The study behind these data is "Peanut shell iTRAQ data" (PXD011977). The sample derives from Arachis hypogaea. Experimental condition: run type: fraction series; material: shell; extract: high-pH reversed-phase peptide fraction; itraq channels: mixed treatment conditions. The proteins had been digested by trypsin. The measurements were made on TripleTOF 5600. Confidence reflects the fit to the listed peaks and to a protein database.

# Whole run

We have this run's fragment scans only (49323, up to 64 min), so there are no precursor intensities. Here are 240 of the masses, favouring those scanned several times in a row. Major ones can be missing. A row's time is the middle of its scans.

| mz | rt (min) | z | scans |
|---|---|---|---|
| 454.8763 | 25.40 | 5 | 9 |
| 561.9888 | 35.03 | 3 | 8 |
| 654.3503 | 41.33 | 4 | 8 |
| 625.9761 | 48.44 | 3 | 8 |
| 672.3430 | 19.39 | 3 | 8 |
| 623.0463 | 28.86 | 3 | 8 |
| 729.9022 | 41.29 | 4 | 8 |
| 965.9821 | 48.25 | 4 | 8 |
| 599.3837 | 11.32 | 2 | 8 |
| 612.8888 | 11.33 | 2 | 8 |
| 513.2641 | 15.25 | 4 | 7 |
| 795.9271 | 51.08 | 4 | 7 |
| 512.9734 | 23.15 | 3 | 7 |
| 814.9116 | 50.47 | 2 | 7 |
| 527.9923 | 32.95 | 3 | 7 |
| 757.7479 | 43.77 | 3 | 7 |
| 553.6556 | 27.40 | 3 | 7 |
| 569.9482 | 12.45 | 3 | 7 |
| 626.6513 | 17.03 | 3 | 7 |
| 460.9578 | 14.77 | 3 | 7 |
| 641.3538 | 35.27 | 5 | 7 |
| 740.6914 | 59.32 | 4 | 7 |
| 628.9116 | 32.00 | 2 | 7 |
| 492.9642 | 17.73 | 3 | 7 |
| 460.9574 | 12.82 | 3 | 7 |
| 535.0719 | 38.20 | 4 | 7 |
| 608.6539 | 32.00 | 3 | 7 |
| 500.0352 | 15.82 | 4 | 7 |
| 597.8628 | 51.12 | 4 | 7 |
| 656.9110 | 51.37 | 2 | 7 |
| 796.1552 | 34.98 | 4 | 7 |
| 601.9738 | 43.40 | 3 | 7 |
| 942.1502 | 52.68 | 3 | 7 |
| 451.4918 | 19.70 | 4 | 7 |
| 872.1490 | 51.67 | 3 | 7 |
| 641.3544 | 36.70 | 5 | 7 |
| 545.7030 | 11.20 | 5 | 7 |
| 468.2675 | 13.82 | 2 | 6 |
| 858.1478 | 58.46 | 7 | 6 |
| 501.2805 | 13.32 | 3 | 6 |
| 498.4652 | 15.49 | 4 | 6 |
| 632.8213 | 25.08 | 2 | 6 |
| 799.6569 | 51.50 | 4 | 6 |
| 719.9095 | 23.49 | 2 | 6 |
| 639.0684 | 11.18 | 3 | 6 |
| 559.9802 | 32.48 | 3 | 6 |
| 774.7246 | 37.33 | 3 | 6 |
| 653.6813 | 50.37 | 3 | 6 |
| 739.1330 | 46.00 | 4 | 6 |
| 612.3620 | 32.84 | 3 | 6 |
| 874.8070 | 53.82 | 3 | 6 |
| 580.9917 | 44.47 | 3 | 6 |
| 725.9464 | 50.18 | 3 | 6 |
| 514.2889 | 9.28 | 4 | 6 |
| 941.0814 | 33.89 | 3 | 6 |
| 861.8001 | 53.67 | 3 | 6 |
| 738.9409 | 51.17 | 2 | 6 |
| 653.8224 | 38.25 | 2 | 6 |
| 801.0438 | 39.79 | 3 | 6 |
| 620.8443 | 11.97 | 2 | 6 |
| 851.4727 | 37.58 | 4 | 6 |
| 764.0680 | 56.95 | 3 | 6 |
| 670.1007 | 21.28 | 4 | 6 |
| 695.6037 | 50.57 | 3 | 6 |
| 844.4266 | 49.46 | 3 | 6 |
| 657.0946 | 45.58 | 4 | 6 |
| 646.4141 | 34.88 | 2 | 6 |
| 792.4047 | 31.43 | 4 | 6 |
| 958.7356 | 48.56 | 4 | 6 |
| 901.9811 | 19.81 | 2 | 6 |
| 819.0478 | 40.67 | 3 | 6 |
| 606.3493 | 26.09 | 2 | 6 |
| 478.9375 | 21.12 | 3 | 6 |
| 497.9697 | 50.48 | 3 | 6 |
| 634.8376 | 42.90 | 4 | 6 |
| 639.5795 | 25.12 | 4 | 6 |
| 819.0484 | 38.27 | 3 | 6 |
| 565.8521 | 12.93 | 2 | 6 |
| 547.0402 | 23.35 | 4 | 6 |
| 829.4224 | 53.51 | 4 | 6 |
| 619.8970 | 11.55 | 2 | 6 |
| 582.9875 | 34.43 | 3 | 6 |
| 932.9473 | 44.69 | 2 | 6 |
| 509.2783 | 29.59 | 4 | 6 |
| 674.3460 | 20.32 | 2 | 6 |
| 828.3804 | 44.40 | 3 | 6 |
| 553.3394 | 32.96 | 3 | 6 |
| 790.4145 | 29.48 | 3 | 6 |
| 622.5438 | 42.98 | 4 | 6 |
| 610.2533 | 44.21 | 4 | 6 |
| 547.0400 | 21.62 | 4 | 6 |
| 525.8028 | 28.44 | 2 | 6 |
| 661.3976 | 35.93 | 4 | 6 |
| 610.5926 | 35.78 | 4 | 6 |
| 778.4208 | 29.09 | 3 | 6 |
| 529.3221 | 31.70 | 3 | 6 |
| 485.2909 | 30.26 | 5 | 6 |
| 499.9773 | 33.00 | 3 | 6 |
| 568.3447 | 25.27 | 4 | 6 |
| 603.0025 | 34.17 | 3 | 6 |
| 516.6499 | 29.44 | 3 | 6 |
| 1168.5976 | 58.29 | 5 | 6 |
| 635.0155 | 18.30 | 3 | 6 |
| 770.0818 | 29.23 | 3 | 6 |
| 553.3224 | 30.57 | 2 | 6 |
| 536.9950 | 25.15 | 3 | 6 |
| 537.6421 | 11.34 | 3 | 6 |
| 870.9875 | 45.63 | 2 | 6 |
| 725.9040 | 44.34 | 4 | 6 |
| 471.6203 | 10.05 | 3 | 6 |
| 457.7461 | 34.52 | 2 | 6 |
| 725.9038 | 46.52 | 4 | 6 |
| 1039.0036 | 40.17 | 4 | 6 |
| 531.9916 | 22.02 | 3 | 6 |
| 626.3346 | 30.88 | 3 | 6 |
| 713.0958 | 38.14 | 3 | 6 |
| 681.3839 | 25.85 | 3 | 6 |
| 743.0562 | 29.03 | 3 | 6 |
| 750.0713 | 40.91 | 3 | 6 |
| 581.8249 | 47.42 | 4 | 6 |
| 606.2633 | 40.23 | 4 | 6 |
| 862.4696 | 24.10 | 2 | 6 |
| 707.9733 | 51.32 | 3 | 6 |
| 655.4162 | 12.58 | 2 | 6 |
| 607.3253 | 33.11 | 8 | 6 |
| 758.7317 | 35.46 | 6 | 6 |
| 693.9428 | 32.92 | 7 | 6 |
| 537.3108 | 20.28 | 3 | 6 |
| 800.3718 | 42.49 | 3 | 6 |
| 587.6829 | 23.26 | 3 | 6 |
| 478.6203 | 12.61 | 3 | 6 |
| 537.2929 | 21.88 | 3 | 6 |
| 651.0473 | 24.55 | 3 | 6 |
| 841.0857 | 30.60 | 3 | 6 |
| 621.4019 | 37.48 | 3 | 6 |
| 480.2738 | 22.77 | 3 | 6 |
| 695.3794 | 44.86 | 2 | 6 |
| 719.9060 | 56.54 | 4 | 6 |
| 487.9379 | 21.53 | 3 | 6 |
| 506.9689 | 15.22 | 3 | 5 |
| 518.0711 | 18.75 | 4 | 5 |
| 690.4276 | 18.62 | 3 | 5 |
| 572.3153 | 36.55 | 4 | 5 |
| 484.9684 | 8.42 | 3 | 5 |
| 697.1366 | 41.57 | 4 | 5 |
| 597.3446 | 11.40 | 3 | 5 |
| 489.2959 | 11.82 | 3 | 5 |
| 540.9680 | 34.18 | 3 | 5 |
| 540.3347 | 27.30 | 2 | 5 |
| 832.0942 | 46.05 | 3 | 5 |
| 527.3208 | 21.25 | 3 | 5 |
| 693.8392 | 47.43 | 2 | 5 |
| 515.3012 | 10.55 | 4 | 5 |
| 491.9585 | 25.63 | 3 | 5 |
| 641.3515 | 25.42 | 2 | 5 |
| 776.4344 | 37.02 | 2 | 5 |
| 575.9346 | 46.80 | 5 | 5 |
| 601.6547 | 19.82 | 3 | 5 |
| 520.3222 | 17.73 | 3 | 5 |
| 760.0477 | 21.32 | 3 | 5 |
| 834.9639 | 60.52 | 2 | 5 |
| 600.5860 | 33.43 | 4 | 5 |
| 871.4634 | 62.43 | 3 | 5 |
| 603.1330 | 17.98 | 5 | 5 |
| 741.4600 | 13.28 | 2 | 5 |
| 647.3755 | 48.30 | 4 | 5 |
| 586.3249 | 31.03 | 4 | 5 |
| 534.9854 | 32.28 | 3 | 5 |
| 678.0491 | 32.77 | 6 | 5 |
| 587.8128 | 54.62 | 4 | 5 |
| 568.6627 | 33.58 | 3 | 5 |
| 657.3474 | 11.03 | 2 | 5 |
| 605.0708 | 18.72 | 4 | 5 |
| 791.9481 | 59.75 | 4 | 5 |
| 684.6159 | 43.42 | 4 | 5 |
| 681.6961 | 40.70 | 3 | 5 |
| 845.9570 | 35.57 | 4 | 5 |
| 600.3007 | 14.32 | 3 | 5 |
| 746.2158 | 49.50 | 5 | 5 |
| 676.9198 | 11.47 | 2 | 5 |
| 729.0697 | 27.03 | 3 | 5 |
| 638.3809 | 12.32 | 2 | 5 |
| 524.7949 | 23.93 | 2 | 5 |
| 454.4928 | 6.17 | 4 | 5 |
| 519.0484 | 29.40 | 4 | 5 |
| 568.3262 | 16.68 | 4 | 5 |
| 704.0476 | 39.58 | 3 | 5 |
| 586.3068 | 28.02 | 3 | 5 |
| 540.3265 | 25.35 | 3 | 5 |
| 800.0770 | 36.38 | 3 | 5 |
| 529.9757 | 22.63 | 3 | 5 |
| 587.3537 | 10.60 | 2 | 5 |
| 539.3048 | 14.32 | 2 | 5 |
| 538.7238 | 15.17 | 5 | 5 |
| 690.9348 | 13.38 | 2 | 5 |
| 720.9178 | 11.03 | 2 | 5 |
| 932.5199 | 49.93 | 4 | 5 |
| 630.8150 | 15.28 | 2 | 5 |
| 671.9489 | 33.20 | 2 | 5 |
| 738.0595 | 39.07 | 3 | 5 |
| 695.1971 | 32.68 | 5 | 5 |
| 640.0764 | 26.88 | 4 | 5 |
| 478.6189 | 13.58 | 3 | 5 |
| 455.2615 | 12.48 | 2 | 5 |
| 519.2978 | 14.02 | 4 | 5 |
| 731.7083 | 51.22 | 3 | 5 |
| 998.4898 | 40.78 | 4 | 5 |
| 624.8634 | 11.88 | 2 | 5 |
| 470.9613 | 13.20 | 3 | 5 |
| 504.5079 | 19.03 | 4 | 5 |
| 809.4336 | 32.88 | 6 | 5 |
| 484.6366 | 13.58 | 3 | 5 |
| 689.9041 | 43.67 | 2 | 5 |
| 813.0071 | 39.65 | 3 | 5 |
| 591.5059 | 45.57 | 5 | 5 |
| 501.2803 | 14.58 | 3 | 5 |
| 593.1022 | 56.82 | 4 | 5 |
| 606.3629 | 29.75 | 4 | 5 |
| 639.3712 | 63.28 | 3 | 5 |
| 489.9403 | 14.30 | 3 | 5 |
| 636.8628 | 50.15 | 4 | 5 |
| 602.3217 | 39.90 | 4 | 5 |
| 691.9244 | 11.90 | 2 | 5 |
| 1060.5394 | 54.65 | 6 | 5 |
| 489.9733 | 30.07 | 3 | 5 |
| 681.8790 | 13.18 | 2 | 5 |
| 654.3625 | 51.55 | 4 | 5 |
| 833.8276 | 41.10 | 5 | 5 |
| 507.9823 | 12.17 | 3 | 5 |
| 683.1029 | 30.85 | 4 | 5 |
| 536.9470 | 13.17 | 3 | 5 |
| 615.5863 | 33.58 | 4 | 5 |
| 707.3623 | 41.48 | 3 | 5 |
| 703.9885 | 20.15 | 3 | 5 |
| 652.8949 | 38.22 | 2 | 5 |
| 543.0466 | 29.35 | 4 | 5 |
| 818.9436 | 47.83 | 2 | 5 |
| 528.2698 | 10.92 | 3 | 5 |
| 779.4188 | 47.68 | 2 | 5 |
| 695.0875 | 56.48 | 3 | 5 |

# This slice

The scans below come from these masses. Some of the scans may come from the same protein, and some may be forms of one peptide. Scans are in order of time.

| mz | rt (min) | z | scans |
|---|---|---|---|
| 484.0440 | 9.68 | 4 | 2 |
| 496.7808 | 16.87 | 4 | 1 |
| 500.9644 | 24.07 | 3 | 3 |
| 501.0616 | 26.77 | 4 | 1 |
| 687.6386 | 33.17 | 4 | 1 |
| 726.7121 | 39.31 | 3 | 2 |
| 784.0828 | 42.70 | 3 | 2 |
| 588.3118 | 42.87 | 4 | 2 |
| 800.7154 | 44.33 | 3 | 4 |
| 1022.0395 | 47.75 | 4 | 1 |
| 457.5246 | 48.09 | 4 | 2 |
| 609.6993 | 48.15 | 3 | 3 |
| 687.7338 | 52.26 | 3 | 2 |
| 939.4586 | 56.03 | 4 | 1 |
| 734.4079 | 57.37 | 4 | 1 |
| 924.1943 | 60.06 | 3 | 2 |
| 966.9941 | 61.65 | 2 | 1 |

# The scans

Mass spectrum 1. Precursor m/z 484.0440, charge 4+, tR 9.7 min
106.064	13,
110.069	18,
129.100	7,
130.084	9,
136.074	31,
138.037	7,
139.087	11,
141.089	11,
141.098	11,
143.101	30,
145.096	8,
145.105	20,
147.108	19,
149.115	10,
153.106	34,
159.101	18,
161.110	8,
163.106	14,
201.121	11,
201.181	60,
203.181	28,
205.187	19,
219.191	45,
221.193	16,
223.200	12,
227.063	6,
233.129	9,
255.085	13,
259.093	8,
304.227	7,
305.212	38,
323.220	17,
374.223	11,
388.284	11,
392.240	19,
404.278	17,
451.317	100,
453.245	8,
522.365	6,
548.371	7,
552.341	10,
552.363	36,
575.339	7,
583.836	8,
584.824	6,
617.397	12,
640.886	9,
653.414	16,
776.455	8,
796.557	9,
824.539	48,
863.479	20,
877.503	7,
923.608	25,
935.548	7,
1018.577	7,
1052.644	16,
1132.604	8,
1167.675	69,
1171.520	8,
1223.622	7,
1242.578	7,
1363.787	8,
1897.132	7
Annotated peaks:
m/z 451.32: y1 +K(itraq8)
m/z 552.36: y2 +T
m/z 653.41: y3 +T
m/z 392.24: b1 +(itraq8)-S
m/z 824.54: b2 +K(itraq8)
m/z 923.61: b3 +V
m/z 1052.64: b4 +E
m/z 1167.68: b5 +D
m/z 640.89: b6²⁺ +L
m/z 575.34: b5-H2O²⁺
m/z 1363.79: b7-H2O
m/z 796.56: a2
m/z 305.21: cleaved tag
Proposed sequence: (itraq8)-SK(itraq8)VEDLTTK(itraq8) (0.99)
Source protein: Serine hydroxymethyltransferase (Ahy_B04g072808, A0A444ZP19)

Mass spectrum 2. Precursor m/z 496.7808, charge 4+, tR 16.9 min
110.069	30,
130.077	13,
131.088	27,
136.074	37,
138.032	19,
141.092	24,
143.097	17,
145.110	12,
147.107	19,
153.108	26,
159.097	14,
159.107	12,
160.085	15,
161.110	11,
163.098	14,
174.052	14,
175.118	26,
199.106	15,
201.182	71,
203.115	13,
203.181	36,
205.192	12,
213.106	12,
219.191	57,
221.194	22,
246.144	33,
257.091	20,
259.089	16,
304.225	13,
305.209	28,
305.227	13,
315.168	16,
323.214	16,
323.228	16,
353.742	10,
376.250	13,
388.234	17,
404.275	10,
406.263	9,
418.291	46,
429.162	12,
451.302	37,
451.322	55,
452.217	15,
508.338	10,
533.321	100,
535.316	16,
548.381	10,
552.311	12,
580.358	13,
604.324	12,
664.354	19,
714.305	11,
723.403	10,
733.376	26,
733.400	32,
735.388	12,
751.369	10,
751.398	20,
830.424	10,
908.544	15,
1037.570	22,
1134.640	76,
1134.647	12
Annotated peaks:
m/z 175.12: y1 +R
m/z 353.74: y3²⁺ +VK(itraq8)
m/z 908.54: y5 +SD
m/z 1037.57: y6 +E
m/z 1134.64: y7 +P
m/z 418.29: b1 +(itraq8)-L
m/z 533.32: b2 +D
m/z 664.35: b3 +M
m/z 751.40: b4 +S
m/z 733.38: b4-H2O
m/z 429.16: internal-PESD
m/z 305.21: cleaved tag
Proposed sequence: (itraq8)-LDMSVPESDVK(itraq8)R (0.99)
Source protein: RCC1-like domain-containing protein (Ahy_A08g040969, A0A445C178)

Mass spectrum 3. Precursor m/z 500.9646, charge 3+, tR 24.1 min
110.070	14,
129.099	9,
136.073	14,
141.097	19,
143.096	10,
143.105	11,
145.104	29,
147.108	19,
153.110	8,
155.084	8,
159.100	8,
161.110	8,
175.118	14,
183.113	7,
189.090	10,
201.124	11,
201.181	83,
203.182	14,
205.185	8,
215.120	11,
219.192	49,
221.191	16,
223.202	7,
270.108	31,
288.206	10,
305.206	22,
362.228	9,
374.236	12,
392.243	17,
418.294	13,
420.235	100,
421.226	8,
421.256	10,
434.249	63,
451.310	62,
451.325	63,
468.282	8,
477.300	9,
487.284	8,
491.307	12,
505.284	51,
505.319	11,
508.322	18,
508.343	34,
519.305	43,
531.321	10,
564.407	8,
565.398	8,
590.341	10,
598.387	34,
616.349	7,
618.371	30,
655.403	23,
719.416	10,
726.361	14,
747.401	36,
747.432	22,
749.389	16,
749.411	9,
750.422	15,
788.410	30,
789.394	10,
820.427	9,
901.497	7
Annotated peaks:
m/z 451.33: y1 +K(itraq8)
m/z 508.34: y2 +G
m/z 655.40: y3 +F
m/z 434.25: b1 +(itraq8)-E
m/z 505.28: b2 +A
m/z 618.37: b3 +I
m/z 747.43: b4 +E
m/z 491.31: y2-NH3
m/z 487.28: b2-H2O
m/z 477.30: a2
m/z 719.42: a4
Proposed sequence: (itraq8)-EAIEVFGK(itraq8) (0.95)
Source protein: Pentatricopeptide repeat-containing protein (Ahy_A08g038007, A0A445BSL7)

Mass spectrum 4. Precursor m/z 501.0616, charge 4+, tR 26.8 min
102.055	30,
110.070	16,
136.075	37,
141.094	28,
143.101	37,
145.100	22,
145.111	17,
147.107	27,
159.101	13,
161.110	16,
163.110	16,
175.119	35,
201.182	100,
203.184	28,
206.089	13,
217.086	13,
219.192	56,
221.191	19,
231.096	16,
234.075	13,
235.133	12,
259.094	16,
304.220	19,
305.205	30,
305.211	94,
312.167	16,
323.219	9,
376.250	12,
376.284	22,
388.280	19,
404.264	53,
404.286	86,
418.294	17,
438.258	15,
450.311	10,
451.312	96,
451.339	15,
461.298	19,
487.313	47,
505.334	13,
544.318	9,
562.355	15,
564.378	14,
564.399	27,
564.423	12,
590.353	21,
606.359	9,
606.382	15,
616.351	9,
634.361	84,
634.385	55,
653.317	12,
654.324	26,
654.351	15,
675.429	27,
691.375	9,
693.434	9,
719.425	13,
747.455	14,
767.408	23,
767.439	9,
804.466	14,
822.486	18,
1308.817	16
Annotated peaks:
m/z 451.31: y1 +K(itraq8)
m/z 564.40: y2 +L
m/z 693.43: y3 +E
m/z 822.49: y4 +E
m/z 404.29: b1 +(itraq8)-V
m/z 505.33: b2 +T
m/z 634.36: b3 +E
m/z 747.46: b4 +L
m/z 1308.82: b6 +K(itraq8)E
m/z 719.43: b7²⁺ +E
m/z 675.43: y3-H2O
m/z 804.47: y4-H2O
m/z 487.31: b2-H2O
m/z 616.35: b3-H2O
m/z 767.44: b8-NH3²⁺
m/z 376.28: a1
m/z 606.38: a3
m/z 102.06: imm(E)
m/z 305.21: cleaved tag
Proposed sequence: (itraq8)-VTELK(itraq8)EELK(itraq8) (0.99)
Source protein: SAP domain-containing protein (Ahy_A10g050154, A0A445B8P8)

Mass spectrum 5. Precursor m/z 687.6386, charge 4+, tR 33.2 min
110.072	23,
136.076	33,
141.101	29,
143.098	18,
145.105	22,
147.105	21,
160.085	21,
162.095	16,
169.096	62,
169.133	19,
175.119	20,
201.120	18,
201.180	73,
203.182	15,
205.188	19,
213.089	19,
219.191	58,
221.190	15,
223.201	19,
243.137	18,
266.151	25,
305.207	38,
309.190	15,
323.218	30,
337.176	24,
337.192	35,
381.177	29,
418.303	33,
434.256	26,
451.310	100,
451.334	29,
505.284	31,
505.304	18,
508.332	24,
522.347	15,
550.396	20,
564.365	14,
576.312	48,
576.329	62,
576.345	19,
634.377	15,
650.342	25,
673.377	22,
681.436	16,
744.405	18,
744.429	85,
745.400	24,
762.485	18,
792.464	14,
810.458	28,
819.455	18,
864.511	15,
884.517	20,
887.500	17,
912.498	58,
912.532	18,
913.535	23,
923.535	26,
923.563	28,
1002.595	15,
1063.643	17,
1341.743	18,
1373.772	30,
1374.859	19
Annotated peaks:
m/z 451.31: y1 +K(itraq8)
m/z 550.40: y2 +V
m/z 681.44: y3 +M
m/z 810.46: y4 +E
m/z 923.56: y5 +L
m/z 434.26: b1 +(itraq8)-E
m/z 505.28: b2 +A
m/z 576.33: b3 +A
m/z 673.38: b4 +P
m/z 744.43: b5 +A
m/z 912.50: b7 +PA
m/z 792.46: y4-H2O
m/z 884.52: a7
m/z 266.15: internal-PAP
m/z 381.18: internal-PAPD
Proposed sequence: (itraq8)-EAAPAPAPAPAPAPDPVLEMVK(itraq8) (0.99)
Source protein: HMA domain-containing protein (Ahy_A04g018096, A0A445DCX3)

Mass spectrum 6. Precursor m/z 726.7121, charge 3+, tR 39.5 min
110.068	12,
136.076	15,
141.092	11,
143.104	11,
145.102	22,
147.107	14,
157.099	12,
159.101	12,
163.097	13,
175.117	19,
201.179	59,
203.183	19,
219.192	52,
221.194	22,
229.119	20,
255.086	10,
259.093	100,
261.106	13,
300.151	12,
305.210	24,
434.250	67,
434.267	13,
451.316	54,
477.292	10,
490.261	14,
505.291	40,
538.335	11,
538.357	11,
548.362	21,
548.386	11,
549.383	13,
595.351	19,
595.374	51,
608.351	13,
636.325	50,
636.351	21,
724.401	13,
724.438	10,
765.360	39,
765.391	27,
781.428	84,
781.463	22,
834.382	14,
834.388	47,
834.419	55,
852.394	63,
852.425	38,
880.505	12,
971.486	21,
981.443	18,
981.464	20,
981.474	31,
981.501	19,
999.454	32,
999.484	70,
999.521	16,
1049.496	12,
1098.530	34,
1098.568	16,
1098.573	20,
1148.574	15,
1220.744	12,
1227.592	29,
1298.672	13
Annotated peaks:
m/z 451.32: y1 +K(itraq8)
m/z 538.36: y2 +S
m/z 595.37: y3 +G
m/z 724.40: y4 +E
m/z 781.43: y5 +G
m/z 880.51: y6 +V
m/z 434.25: b1 +(itraq8)-E
m/z 505.29: b2 +A
m/z 636.33: b3 +M
m/z 852.39: b5 +ES
m/z 999.48: b6 +F
m/z 1098.53: b7 +V
m/z 1227.59: b8 +E
m/z 834.39: b5-H2O
m/z 981.46: b6-H2O
m/z 477.29: a2
m/z 305.21: cleaved tag
Proposed sequence: (itraq8)-EAMESFVEAVGEGSK(itraq8) (0.99)
Source protein: Pentatricopeptide repeat-containing protein (Ahy_A08g038007, A0A445BSL7)

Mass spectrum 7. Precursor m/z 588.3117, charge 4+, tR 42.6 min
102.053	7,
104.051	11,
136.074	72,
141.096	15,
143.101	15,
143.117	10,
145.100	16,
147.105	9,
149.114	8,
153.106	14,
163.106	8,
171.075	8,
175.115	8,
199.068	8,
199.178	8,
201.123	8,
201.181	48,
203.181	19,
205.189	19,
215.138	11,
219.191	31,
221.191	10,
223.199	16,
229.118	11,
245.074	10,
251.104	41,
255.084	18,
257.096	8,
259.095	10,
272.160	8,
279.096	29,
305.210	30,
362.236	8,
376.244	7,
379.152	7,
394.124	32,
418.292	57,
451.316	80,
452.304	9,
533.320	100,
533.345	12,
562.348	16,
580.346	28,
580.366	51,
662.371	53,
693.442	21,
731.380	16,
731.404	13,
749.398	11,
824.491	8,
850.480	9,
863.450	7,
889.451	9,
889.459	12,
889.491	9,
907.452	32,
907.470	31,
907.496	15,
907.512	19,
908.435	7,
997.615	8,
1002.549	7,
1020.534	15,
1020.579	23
Annotated peaks:
m/z 451.32: y1 +K(itraq8)
m/z 580.37: y2 +E
m/z 693.44: y3 +L
m/z 824.49: y4 +M
m/z 418.29: b1 +(itraq8)-L
m/z 533.32: b2 +D
m/z 662.37: b3 +E
m/z 749.40: b4 +S
m/z 907.47: b6 +TG
m/z 1020.53: b7 +L
m/z 562.35: y2-H2O
m/z 731.38: b4-H2O
m/z 889.46: b6-H2O
m/z 1002.55: b7-H2O
m/z 201.12: internal-ID-CO
m/z 229.12: internal-ID
m/z 251.10: internal-DY-CO
m/z 272.16: internal-TGL
m/z 279.10: internal-DY
m/z 394.12: internal-DYD
m/z 102.05: imm(E)
m/z 104.05: imm(M)
m/z 136.07: imm(Y)
m/z 305.21: cleaved tag
Proposed sequence: (itraq8)-LDESTGLIDYDMLEK(itraq8) (0.99)
Source protein: Serine hydroxymethyltransferase (Ahy_B04g072808, A0A444ZP19)

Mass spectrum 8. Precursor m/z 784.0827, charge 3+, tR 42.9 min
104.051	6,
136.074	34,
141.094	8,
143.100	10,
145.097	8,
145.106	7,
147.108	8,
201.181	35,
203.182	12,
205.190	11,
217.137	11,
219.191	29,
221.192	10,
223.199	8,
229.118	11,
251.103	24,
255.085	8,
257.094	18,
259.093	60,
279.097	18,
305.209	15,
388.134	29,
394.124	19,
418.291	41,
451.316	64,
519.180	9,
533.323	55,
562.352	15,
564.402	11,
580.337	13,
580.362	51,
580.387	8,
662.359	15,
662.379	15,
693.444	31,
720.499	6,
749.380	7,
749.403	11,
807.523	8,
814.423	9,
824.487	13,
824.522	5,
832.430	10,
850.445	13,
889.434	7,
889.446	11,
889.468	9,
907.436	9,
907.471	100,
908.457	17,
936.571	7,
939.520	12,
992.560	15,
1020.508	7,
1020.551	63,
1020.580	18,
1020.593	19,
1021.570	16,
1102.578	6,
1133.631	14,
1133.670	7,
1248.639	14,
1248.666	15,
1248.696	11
Same neutral mass as scan 7, in a different charge state and at about the same time. Recurring here: scan 7's b3, b4, b6, b7, y1, y2, y3 and y4.
Annotated peaks:
m/z 451.32: y1 +K(itraq8)
m/z 580.36: y2 +E
m/z 693.44: y3 +L
m/z 824.49: y4 +M
m/z 939.52: y5 +D
m/z 1102.58: y6 +Y
m/z 418.29: b1 +(itraq8)-L
m/z 533.32: b2 +D
m/z 662.36: b3 +E
m/z 749.40: b4 +S
m/z 850.45: b5 +T
m/z 907.47: b6 +G
m/z 1020.55: b7 +L
m/z 1133.63: b8 +I
m/z 1248.67: b9 +D
m/z 562.35: y2-H2O
m/z 832.43: b5-H2O
m/z 889.47: b6-H2O
m/z 992.56: a7
m/z 229.12: internal-ID
m/z 251.10: internal-DY-CO
m/z 279.10: internal-DY
m/z 394.12: internal-DYD
m/z 104.05: imm(M)
m/z 136.07: imm(Y)
Proposed sequence: (itraq8)-LDESTGLIDYDMLEK(itraq8) (0.99)
Source protein: Serine hydroxymethyltransferase (Ahy_B04g072808, A0A444ZP19)

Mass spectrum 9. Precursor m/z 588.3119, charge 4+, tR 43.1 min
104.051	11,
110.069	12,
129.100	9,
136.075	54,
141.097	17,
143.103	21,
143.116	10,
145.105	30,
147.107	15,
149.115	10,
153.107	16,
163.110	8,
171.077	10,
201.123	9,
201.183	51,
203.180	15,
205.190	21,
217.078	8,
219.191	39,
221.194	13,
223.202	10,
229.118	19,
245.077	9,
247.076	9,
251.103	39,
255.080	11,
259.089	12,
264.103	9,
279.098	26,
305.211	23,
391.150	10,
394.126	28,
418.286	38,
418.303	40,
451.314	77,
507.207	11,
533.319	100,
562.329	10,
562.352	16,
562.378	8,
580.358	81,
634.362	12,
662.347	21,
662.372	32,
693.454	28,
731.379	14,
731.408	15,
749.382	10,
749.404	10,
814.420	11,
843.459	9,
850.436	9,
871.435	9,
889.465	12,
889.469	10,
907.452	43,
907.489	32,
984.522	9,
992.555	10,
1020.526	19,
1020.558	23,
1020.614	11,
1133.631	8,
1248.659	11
Same precursor as scan 7. Shared peaks include that scan's b1, b2, b3, b4, b6, y1, y2 and y3.
Annotated peaks:
m/z 451.31: y1 +K(itraq8)
m/z 580.36: y2 +E
m/z 693.45: y3 +L
m/z 418.30: b1 +(itraq8)-L
m/z 533.32: b2 +D
m/z 662.37: b3 +E
m/z 749.40: b4 +S
m/z 850.44: b5 +T
m/z 907.45: b6 +G
m/z 1020.56: b7 +L
m/z 1133.63: b8 +I
m/z 1248.66: b9 +D
m/z 562.35: y2-H2O
m/z 731.38: b4-H2O
m/z 889.47: b6-H2O
m/z 634.36: a3
m/z 992.56: a7
m/z 201.12: internal-ID-CO
m/z 229.12: internal-ID
m/z 245.08: internal-DE
m/z 247.08: internal-DM
m/z 251.10: internal-DY-CO
m/z 279.10: internal-DY
m/z 394.13: internal-DYD
m/z 507.21: internal-IDYD
m/z 104.05: imm(M)
m/z 136.08: imm(Y)
m/z 305.21: cleaved tag
Proposed sequence: (itraq8)-LDESTGLIDYDMLEK(itraq8) (0.99)
Source protein: Serine hydroxymethyltransferase (Ahy_B04g072808, A0A444ZP19)

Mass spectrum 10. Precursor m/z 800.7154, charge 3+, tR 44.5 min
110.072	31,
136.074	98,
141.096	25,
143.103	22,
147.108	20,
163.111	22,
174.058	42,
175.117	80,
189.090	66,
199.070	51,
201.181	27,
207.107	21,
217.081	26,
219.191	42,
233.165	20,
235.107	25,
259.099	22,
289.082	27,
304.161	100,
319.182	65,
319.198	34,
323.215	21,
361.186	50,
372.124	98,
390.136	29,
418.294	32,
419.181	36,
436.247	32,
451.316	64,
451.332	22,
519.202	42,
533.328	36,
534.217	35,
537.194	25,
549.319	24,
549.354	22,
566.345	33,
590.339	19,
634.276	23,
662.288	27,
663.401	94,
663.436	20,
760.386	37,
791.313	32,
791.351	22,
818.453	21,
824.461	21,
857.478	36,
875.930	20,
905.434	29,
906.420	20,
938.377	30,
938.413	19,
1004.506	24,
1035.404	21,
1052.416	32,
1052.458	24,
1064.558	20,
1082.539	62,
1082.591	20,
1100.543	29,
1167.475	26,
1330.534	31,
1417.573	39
Annotated peaks:
m/z 451.32: y1 +K(itraq8)
m/z 566.35: y2 +D
m/z 663.40: y3 +P
m/z 857.48: y5 +GH
m/z 1100.54: y7 +NE
m/z 875.93: y13²⁺
m/z 174.06: b1 +(ac)-M
m/z 289.08: b2 +D
m/z 390.14: b3 +T
m/z 537.19: b4 +F
m/z 549.32: y2-NH3
m/z 1082.54: y7-H2O
m/z 372.12: b3-H2O
m/z 110.07: imm(H)
Proposed sequence: (ac)-MDTFLFTSESVNEGHPDK(itraq8) (0.99)
Source protein: S-adenosylmethionine synthase (Ahy_A06g027289, I6XQQ7)

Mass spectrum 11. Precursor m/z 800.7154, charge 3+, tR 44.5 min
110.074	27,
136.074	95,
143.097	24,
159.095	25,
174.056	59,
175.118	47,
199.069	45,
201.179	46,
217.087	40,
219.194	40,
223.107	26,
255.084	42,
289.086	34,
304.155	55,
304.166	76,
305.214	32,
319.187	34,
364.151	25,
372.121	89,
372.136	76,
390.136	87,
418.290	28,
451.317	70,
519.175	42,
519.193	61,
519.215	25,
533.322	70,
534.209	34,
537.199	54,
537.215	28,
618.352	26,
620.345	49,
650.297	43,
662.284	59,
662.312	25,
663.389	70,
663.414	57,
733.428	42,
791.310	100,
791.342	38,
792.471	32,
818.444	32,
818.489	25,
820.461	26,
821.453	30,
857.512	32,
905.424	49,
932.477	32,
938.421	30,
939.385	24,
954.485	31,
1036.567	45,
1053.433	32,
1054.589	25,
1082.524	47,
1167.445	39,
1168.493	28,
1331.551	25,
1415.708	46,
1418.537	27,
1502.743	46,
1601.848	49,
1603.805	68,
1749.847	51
Same precursor as scan 10 and at about the same time. The peaks in common include scan 10's b1, b2, b3, b4, y1 and y3.
Annotated peaks:
m/z 451.32: y1 +K(itraq8)
m/z 663.39: y3 +PD
m/z 1415.71: y10
m/z 1502.74: y11 +S
m/z 1603.81: y12 +T
m/z 932.48: y14²⁺ +LF
m/z 174.06: b1 +(ac)-M
m/z 289.09: b2 +D
m/z 390.14: b3 +T
m/z 537.20: b4 +F
m/z 650.30: b5 +L
m/z 372.12: b3-H2O
m/z 519.19: b4-H2O
m/z 364.15: internal-DTF
m/z 110.07: imm(H)
m/z 305.21: cleaved tag
Proposed sequence: (ac)-MDTFLFTSESVNEGHPDK(itraq8) (0.99)
Source protein: S-adenosylmethionine synthase (Ahy_A06g027289, I6XQQ7)

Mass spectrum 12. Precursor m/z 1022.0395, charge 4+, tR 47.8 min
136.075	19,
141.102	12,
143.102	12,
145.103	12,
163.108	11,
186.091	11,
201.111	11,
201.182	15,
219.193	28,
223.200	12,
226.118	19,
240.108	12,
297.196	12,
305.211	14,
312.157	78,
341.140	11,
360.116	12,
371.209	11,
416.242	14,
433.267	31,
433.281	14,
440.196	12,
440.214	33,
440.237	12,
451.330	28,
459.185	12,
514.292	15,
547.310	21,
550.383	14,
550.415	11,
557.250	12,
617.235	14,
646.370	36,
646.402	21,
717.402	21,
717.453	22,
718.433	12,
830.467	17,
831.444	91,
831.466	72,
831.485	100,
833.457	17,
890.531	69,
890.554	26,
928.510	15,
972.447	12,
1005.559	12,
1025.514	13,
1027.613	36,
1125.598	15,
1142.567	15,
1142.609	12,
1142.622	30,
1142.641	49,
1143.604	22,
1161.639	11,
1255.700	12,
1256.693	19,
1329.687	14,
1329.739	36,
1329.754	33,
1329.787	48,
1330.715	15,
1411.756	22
Annotated peaks:
m/z 550.38: y2 +VK(itraq8)
m/z 890.53: y5 +PEN
m/z 1005.56: y6 +D
m/z 1161.64: y8 +GV
m/z 1329.74: y10 +PA
m/z 433.27: b1 +(itraq8)-Q
m/z 547.31: b3 +GG
m/z 831.47: b6 +VAN
m/z 928.51: b7 +P
m/z 1142.61: b9 +VD
m/z 1255.70: b10 +I
m/z 1125.60: b9-NH3
m/z 1411.76: b12-H2O
m/z 226.12: internal-PAG
m/z 312.16: internal-PVD
m/z 440.21: internal-PENV
m/z 305.21: cleaved tag
Proposed sequence: (itraq8)-QGGVANPVDISSVSAVDEDIEQAGLPAGVDPENVK(itraq8) (0.90)
Source protein: a variant or close relative of SAP domain-containing protein (Ahy_A10g050154, A0A445B8P8)

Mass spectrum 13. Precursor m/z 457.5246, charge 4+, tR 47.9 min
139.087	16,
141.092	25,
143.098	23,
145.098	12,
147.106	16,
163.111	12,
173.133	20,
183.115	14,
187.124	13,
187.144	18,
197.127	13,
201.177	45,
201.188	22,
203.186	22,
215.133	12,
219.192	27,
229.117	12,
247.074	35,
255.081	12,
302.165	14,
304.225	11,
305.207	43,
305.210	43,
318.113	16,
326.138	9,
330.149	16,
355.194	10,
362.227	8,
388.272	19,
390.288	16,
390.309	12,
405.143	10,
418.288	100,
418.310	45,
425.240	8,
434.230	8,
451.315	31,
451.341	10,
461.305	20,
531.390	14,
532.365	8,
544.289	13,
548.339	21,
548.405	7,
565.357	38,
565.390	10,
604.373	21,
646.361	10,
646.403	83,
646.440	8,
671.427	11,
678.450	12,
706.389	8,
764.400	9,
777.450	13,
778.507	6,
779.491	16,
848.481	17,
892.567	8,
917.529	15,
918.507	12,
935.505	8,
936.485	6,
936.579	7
Annotated peaks:
m/z 451.32: y1 +K(itraq8)
m/z 565.36: y2 +N
m/z 678.45: y3 +L
m/z 779.49: y4 +T
m/z 892.57: y5 +I
m/z 418.29: b1 +(itraq8)-I
m/z 531.39: b2 +L
m/z 646.40: b3 +D
m/z 777.45: b4 +M
m/z 848.48: b5 +A
m/z 935.51: b6 +S
m/z 548.34: y2-NH3
m/z 390.31: a1
m/z 405.14: internal-DMAS
m/z 305.21: cleaved tag
Proposed sequence: (itraq8)-ILDMASITLNK(itraq8) (0.99)
Source protein: Serine hydroxymethyltransferase (Ahy_B04g072808, A0A444ZP19)

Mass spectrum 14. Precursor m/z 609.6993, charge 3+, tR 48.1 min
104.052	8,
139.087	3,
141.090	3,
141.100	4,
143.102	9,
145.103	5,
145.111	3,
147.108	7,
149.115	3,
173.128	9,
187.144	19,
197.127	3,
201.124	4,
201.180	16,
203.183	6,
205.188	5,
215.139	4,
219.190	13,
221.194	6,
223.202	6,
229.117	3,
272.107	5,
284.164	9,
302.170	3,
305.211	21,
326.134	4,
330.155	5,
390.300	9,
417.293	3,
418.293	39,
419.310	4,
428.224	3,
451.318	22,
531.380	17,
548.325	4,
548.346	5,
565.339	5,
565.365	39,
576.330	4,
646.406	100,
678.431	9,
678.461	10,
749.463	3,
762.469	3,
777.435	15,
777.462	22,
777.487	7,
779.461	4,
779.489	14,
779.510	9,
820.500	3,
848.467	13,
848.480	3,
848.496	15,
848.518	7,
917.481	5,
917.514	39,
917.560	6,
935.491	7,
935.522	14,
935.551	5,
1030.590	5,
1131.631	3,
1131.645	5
Same neutral mass as scan 13, in a different charge state and at about the same time. The peaks in common include scan 13's b2, b3, b4, b5, b6, y1, y2 and y4.
Annotated peaks:
m/z 451.32: y1 +K(itraq8)
m/z 565.37: y2 +N
m/z 779.49: y4 +TL
m/z 418.29: b1 +(itraq8)-I
m/z 531.38: b2 +L
m/z 646.41: b3 +D
m/z 777.44: b4 +M
m/z 848.48: b5 +A
m/z 935.52: b6 +S
m/z 548.33: y2-NH3
m/z 762.47: y4-NH3
m/z 917.51: b6-H2O
m/z 1030.59: b7-H2O
m/z 1131.65: b8-H2O
m/z 390.30: a1
m/z 173.13: internal-SI-CO
m/z 187.14: internal-IT-CO
m/z 197.13: internal-IT-H2O
m/z 201.12: internal-SI
m/z 215.14: internal-IT
m/z 229.12: internal-LD
m/z 302.17: internal-SIT
m/z 104.05: imm(M)
m/z 305.21: cleaved tag
Proposed sequence: (itraq8)-ILDMASITLNK(itraq8) (0.99)
Source protein: Serine hydroxymethyltransferase (Ahy_B04g072808, A0A444ZP19)

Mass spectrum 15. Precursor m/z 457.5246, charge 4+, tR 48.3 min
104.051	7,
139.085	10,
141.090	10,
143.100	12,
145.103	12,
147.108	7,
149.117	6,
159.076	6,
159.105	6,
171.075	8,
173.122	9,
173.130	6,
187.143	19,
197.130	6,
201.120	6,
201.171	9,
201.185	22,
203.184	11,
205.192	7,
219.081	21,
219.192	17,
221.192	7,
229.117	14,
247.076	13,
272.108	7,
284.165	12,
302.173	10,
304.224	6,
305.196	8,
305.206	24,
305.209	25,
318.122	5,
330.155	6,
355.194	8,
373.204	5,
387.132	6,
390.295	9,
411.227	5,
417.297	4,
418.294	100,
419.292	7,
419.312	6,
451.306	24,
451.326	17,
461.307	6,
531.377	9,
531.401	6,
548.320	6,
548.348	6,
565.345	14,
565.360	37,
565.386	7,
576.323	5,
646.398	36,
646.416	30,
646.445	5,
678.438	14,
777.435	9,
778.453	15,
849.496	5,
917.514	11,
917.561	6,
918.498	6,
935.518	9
The same precursor as scan 13 and at about the same time. Shared peaks include scan 13's b1, b2, b3, b4, b6, y1, y2 and y3.
Annotated peaks:
m/z 451.33: y1 +K(itraq8)
m/z 565.36: y2 +N
m/z 678.44: y3 +L
m/z 418.29: b1 +(itraq8)-I
m/z 531.38: b2 +L
m/z 646.42: b3 +D
m/z 777.44: b4 +M
m/z 935.52: b6 +AS
m/z 917.51: b6-H2O
m/z 390.30: a1
m/z 373.20: internal-ASIT
m/z 104.05: imm(M)
m/z 305.21: cleaved tag
Proposed sequence: (itraq8)-ILDMASITLNK(itraq8) (0.99)
Source protein: Serine hydroxymethyltransferase (Ahy_B04g072808, A0A444ZP19)

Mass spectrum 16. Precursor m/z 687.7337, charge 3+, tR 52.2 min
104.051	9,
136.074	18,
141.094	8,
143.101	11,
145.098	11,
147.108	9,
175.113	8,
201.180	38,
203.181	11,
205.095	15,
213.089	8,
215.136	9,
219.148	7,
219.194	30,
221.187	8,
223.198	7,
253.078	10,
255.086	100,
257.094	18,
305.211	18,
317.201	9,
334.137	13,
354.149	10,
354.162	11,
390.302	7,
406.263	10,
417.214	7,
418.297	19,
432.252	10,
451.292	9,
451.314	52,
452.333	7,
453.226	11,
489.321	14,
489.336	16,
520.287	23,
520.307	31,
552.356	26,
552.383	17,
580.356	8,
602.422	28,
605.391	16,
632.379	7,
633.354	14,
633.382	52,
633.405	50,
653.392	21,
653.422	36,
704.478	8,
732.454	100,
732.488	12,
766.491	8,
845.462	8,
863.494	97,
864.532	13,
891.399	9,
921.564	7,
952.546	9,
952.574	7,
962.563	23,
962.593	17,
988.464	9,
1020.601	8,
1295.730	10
Annotated peaks:
m/z 451.31: y1 +K(itraq8)
m/z 552.36: y2 +T
m/z 653.42: y3 +T
m/z 766.49: y4 +I
m/z 952.57: y6 +GE
m/z 406.26: b1 +(itraq8)-T
m/z 520.31: b2 +N
m/z 633.38: b3 +L
m/z 732.45: b4 +V
m/z 863.49: b5 +M
m/z 962.56: b6 +V
m/z 605.39: a3
m/z 334.14: internal-FGE
m/z 104.05: imm(M)
m/z 305.21: cleaved tag
Proposed sequence: (itraq8)-TNLVMVFGEITTK(itraq8) (0.99)
Source protein: S-adenosylmethionine synthase (Ahy_A06g027289, I6XQQ7)

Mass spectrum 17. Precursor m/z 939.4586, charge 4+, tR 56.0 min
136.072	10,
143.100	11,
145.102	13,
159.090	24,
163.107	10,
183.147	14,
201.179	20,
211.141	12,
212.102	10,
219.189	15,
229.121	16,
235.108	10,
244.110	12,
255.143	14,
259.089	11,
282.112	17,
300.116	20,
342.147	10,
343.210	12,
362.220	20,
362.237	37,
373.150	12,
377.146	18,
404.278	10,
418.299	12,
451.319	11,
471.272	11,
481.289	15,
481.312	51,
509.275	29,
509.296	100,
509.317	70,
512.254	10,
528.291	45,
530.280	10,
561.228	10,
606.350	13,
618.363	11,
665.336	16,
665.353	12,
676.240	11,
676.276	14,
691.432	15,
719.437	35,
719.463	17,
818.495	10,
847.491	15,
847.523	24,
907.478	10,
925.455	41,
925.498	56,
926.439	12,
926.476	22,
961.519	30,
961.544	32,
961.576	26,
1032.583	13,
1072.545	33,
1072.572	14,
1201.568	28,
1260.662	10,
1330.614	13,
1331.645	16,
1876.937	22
Annotated peaks:
m/z 343.21: y3 +APR
m/z 471.27: y5 +GA
m/z 528.29: y6 +G
m/z 665.35: y7 +H
m/z 925.46: y9 +PY
m/z 1072.55: y10 +F
m/z 1201.57: y11 +E
m/z 1330.61: y12 +E
m/z 362.24: b1 +(itraq8)-G
m/z 509.30: b2 +F
m/z 606.35: b3 +P
m/z 719.44: b4 +I
m/z 847.49: b5 +Q
m/z 961.54: b6 +N
m/z 1260.66: b9 +PSD
m/z 255.14: y2-NH3
m/z 481.31: a2
m/z 212.10: internal-NP
m/z 229.12: internal-VE
m/z 244.11: internal-GW
m/z 373.15: internal-GWE
m/z 377.15: internal-DFN
m/z 561.23: internal-PSDFN
m/z 159.09: imm(W)
Proposed sequence: (itraq8)-GFPIQNPSDFNDVVEAFGWEEFPYHGGAAPR (0.99)
Source protein: TauD/TfdA-like domain-containing protein (Ahy_B08g094426, A0A444Y958)

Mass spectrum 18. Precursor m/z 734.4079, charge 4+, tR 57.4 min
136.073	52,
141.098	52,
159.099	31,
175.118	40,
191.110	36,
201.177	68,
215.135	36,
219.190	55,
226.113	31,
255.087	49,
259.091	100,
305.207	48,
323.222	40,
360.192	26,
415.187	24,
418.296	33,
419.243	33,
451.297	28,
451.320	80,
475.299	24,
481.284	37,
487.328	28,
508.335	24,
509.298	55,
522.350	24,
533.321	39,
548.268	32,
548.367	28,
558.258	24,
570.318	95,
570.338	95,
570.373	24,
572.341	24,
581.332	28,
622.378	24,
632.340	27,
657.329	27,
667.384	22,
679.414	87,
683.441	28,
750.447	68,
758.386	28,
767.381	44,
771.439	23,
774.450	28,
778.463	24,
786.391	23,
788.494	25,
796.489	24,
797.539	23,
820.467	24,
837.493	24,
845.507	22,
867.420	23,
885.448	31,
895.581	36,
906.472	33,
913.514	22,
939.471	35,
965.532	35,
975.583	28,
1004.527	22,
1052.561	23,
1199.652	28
Annotated peaks:
m/z 175.12: y1 +R
m/z 570.34: y6
m/z 796.49: y8 +II
m/z 895.58: y9 +V
m/z 771.44: y15²⁺
m/z 509.30: b2 +(itraq8)-GF
m/z 622.38: b3 +L
m/z 679.41: b4 +G
m/z 750.45: b5 +A
m/z 837.49: b6 +S
m/z 965.53: b7 +Q
Proposed sequence: (itraq8)-GFLGASQLEDALTGM(ox)DLVIIPAGVAR (0.90)
Source protein: Malate dehydrogenase (Ahy_B05g079758, A0A444ZAV9)

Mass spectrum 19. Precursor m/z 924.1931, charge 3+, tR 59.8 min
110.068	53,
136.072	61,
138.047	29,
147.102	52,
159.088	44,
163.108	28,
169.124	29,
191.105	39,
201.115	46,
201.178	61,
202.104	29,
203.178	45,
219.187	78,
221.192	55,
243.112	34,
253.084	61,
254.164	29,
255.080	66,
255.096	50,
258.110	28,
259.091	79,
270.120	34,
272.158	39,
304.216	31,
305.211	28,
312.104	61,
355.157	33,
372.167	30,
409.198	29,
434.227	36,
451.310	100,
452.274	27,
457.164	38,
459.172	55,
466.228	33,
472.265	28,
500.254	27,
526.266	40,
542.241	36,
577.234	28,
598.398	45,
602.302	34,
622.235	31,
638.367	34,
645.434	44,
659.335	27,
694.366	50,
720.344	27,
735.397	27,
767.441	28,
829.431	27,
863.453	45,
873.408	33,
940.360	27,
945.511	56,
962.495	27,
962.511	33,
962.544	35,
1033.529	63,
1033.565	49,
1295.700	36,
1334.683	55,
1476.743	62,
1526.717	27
Annotated peaks:
m/z 451.31: y1 +K(itraq8)
m/z 598.40: y2 +F
m/z 863.45: b6
m/z 962.51: b7 +V
m/z 1033.53: b8 +A
m/z 1334.68: b11 +AET
m/z 1476.74: b13 +AA
m/z 305.21: cleaved tag
Proposed sequence: (itraq8)-STPGSEVAAETAAALAAASLVFK(itraq8) (0.90)
Source protein: Endoglucanase (Ahy_B06g080595, A0A444YIH4)

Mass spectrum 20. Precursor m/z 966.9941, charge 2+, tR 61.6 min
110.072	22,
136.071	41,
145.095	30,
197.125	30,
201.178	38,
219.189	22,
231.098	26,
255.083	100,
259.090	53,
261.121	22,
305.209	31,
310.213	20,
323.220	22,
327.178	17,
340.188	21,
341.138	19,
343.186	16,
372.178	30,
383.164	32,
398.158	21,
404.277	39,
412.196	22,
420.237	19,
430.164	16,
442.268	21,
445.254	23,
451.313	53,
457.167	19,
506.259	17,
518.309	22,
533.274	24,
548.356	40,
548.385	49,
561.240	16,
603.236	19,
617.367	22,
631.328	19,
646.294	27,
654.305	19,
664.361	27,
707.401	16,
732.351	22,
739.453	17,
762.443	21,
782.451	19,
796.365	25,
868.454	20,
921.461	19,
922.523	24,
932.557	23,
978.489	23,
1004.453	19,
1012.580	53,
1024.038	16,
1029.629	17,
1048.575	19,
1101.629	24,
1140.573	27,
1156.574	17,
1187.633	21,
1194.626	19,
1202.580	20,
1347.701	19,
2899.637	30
Annotated peaks: no assignments
Proposed sequence: no confident match

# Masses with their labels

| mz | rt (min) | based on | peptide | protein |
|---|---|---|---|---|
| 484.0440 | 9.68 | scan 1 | (itraq8)-SK(itraq8)VEDLTTK(itraq8) | Serine hydroxymethyltransferase (A0A444ZP19) |
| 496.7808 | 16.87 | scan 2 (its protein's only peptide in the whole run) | (itraq8)-LDMSVPESDVK(itraq8)R | RCC1-like domain-containing protein (A0A445C178) (rests on one peptide) |
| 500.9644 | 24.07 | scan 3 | (itraq8)-EAIEVFGK(itraq8) | Pentatricopeptide repeat-containing protein (A0A445BSL7) |
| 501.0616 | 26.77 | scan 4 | (itraq8)-VTELK(itraq8)EELK(itraq8) | SAP domain-containing protein (A0A445B8P8) |
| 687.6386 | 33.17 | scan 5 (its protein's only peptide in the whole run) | (itraq8)-EAAPAPAPAPAPAPDPVLEMVK(itraq8) | HMA domain-containing protein (A0A445DCX3) (rests on one peptide) |
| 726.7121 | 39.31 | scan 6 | (itraq8)-EAMESFVEAVGEGSK(itraq8) | Pentatricopeptide repeat-containing protein (A0A445BSL7) |
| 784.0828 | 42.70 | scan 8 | (itraq8)-LDESTGLIDYDMLEK(itraq8) | Serine hydroxymethyltransferase (A0A444ZP19) |
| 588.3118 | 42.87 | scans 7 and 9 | (itraq8)-LDESTGLIDYDMLEK(itraq8) | Serine hydroxymethyltransferase (A0A444ZP19) |
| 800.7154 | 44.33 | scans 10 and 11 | (ac)-MDTFLFTSESVNEGHPDK(itraq8) | S-adenosylmethionine synthase (I6XQQ7) |
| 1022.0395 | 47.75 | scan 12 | (itraq8)-QGGVANPVDISSVSAVDEDIEQAGLPAGVDPENVK(itraq8) | a variant or close relative of SAP domain-containing protein (A0A445B8P8) |
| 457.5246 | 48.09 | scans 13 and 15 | (itraq8)-ILDMASITLNK(itraq8) | Serine hydroxymethyltransferase (A0A444ZP19) |
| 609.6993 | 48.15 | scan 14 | (itraq8)-ILDMASITLNK(itraq8) | Serine hydroxymethyltransferase (A0A444ZP19) |
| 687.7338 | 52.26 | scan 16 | (itraq8)-TNLVMVFGEITTK(itraq8) | S-adenosylmethionine synthase (I6XQQ7) |
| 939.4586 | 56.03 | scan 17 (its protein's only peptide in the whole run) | (itraq8)-GFPIQNPSDFNDVVEAFGWEEFPYHGGAAPR | TauD/TfdA-like domain-containing protein (A0A444Y958) (rests on one peptide) |
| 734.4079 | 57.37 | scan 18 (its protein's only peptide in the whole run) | (itraq8)-GFLGASQLEDALTGM(ox)DLVIIPAGVAR | Malate dehydrogenase (A0A444ZAV9) (rests on one peptide) |
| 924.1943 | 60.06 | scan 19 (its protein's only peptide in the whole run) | (itraq8)-STPGSEVAAETAAALAAASLVFK(itraq8) | Endoglucanase (A0A444YIH4) (rests on one peptide) |
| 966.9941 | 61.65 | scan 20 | unlabelled | - |

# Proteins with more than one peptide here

- Scans 1, 7, 8, 9, 13, 14 and 15: 3 peptides of Serine hydroxymethyltransferase (Ahy_B04g072808, A0A444ZP19). These scans cover residues 231-245, 424-434 and 515-523 of its 529 residues.
- Scans 3 and 6: 2 peptides of Pentatricopeptide repeat-containing protein (Ahy_A08g038007, A0A445BSL7). These scans cover residues 297-311 and 374-381 of its 635 residues.
- Scans 4 and 12: 2 peptides of SAP domain-containing protein (Ahy_A10g050154, A0A445B8P8) or of its close relatives.
- Scans 10, 11 and 16: 2 peptides of S-adenosylmethionine synthase (Ahy_A06g027289, I6XQQ7). These scans cover residues 1-18 and 48-60 of its 393 residues.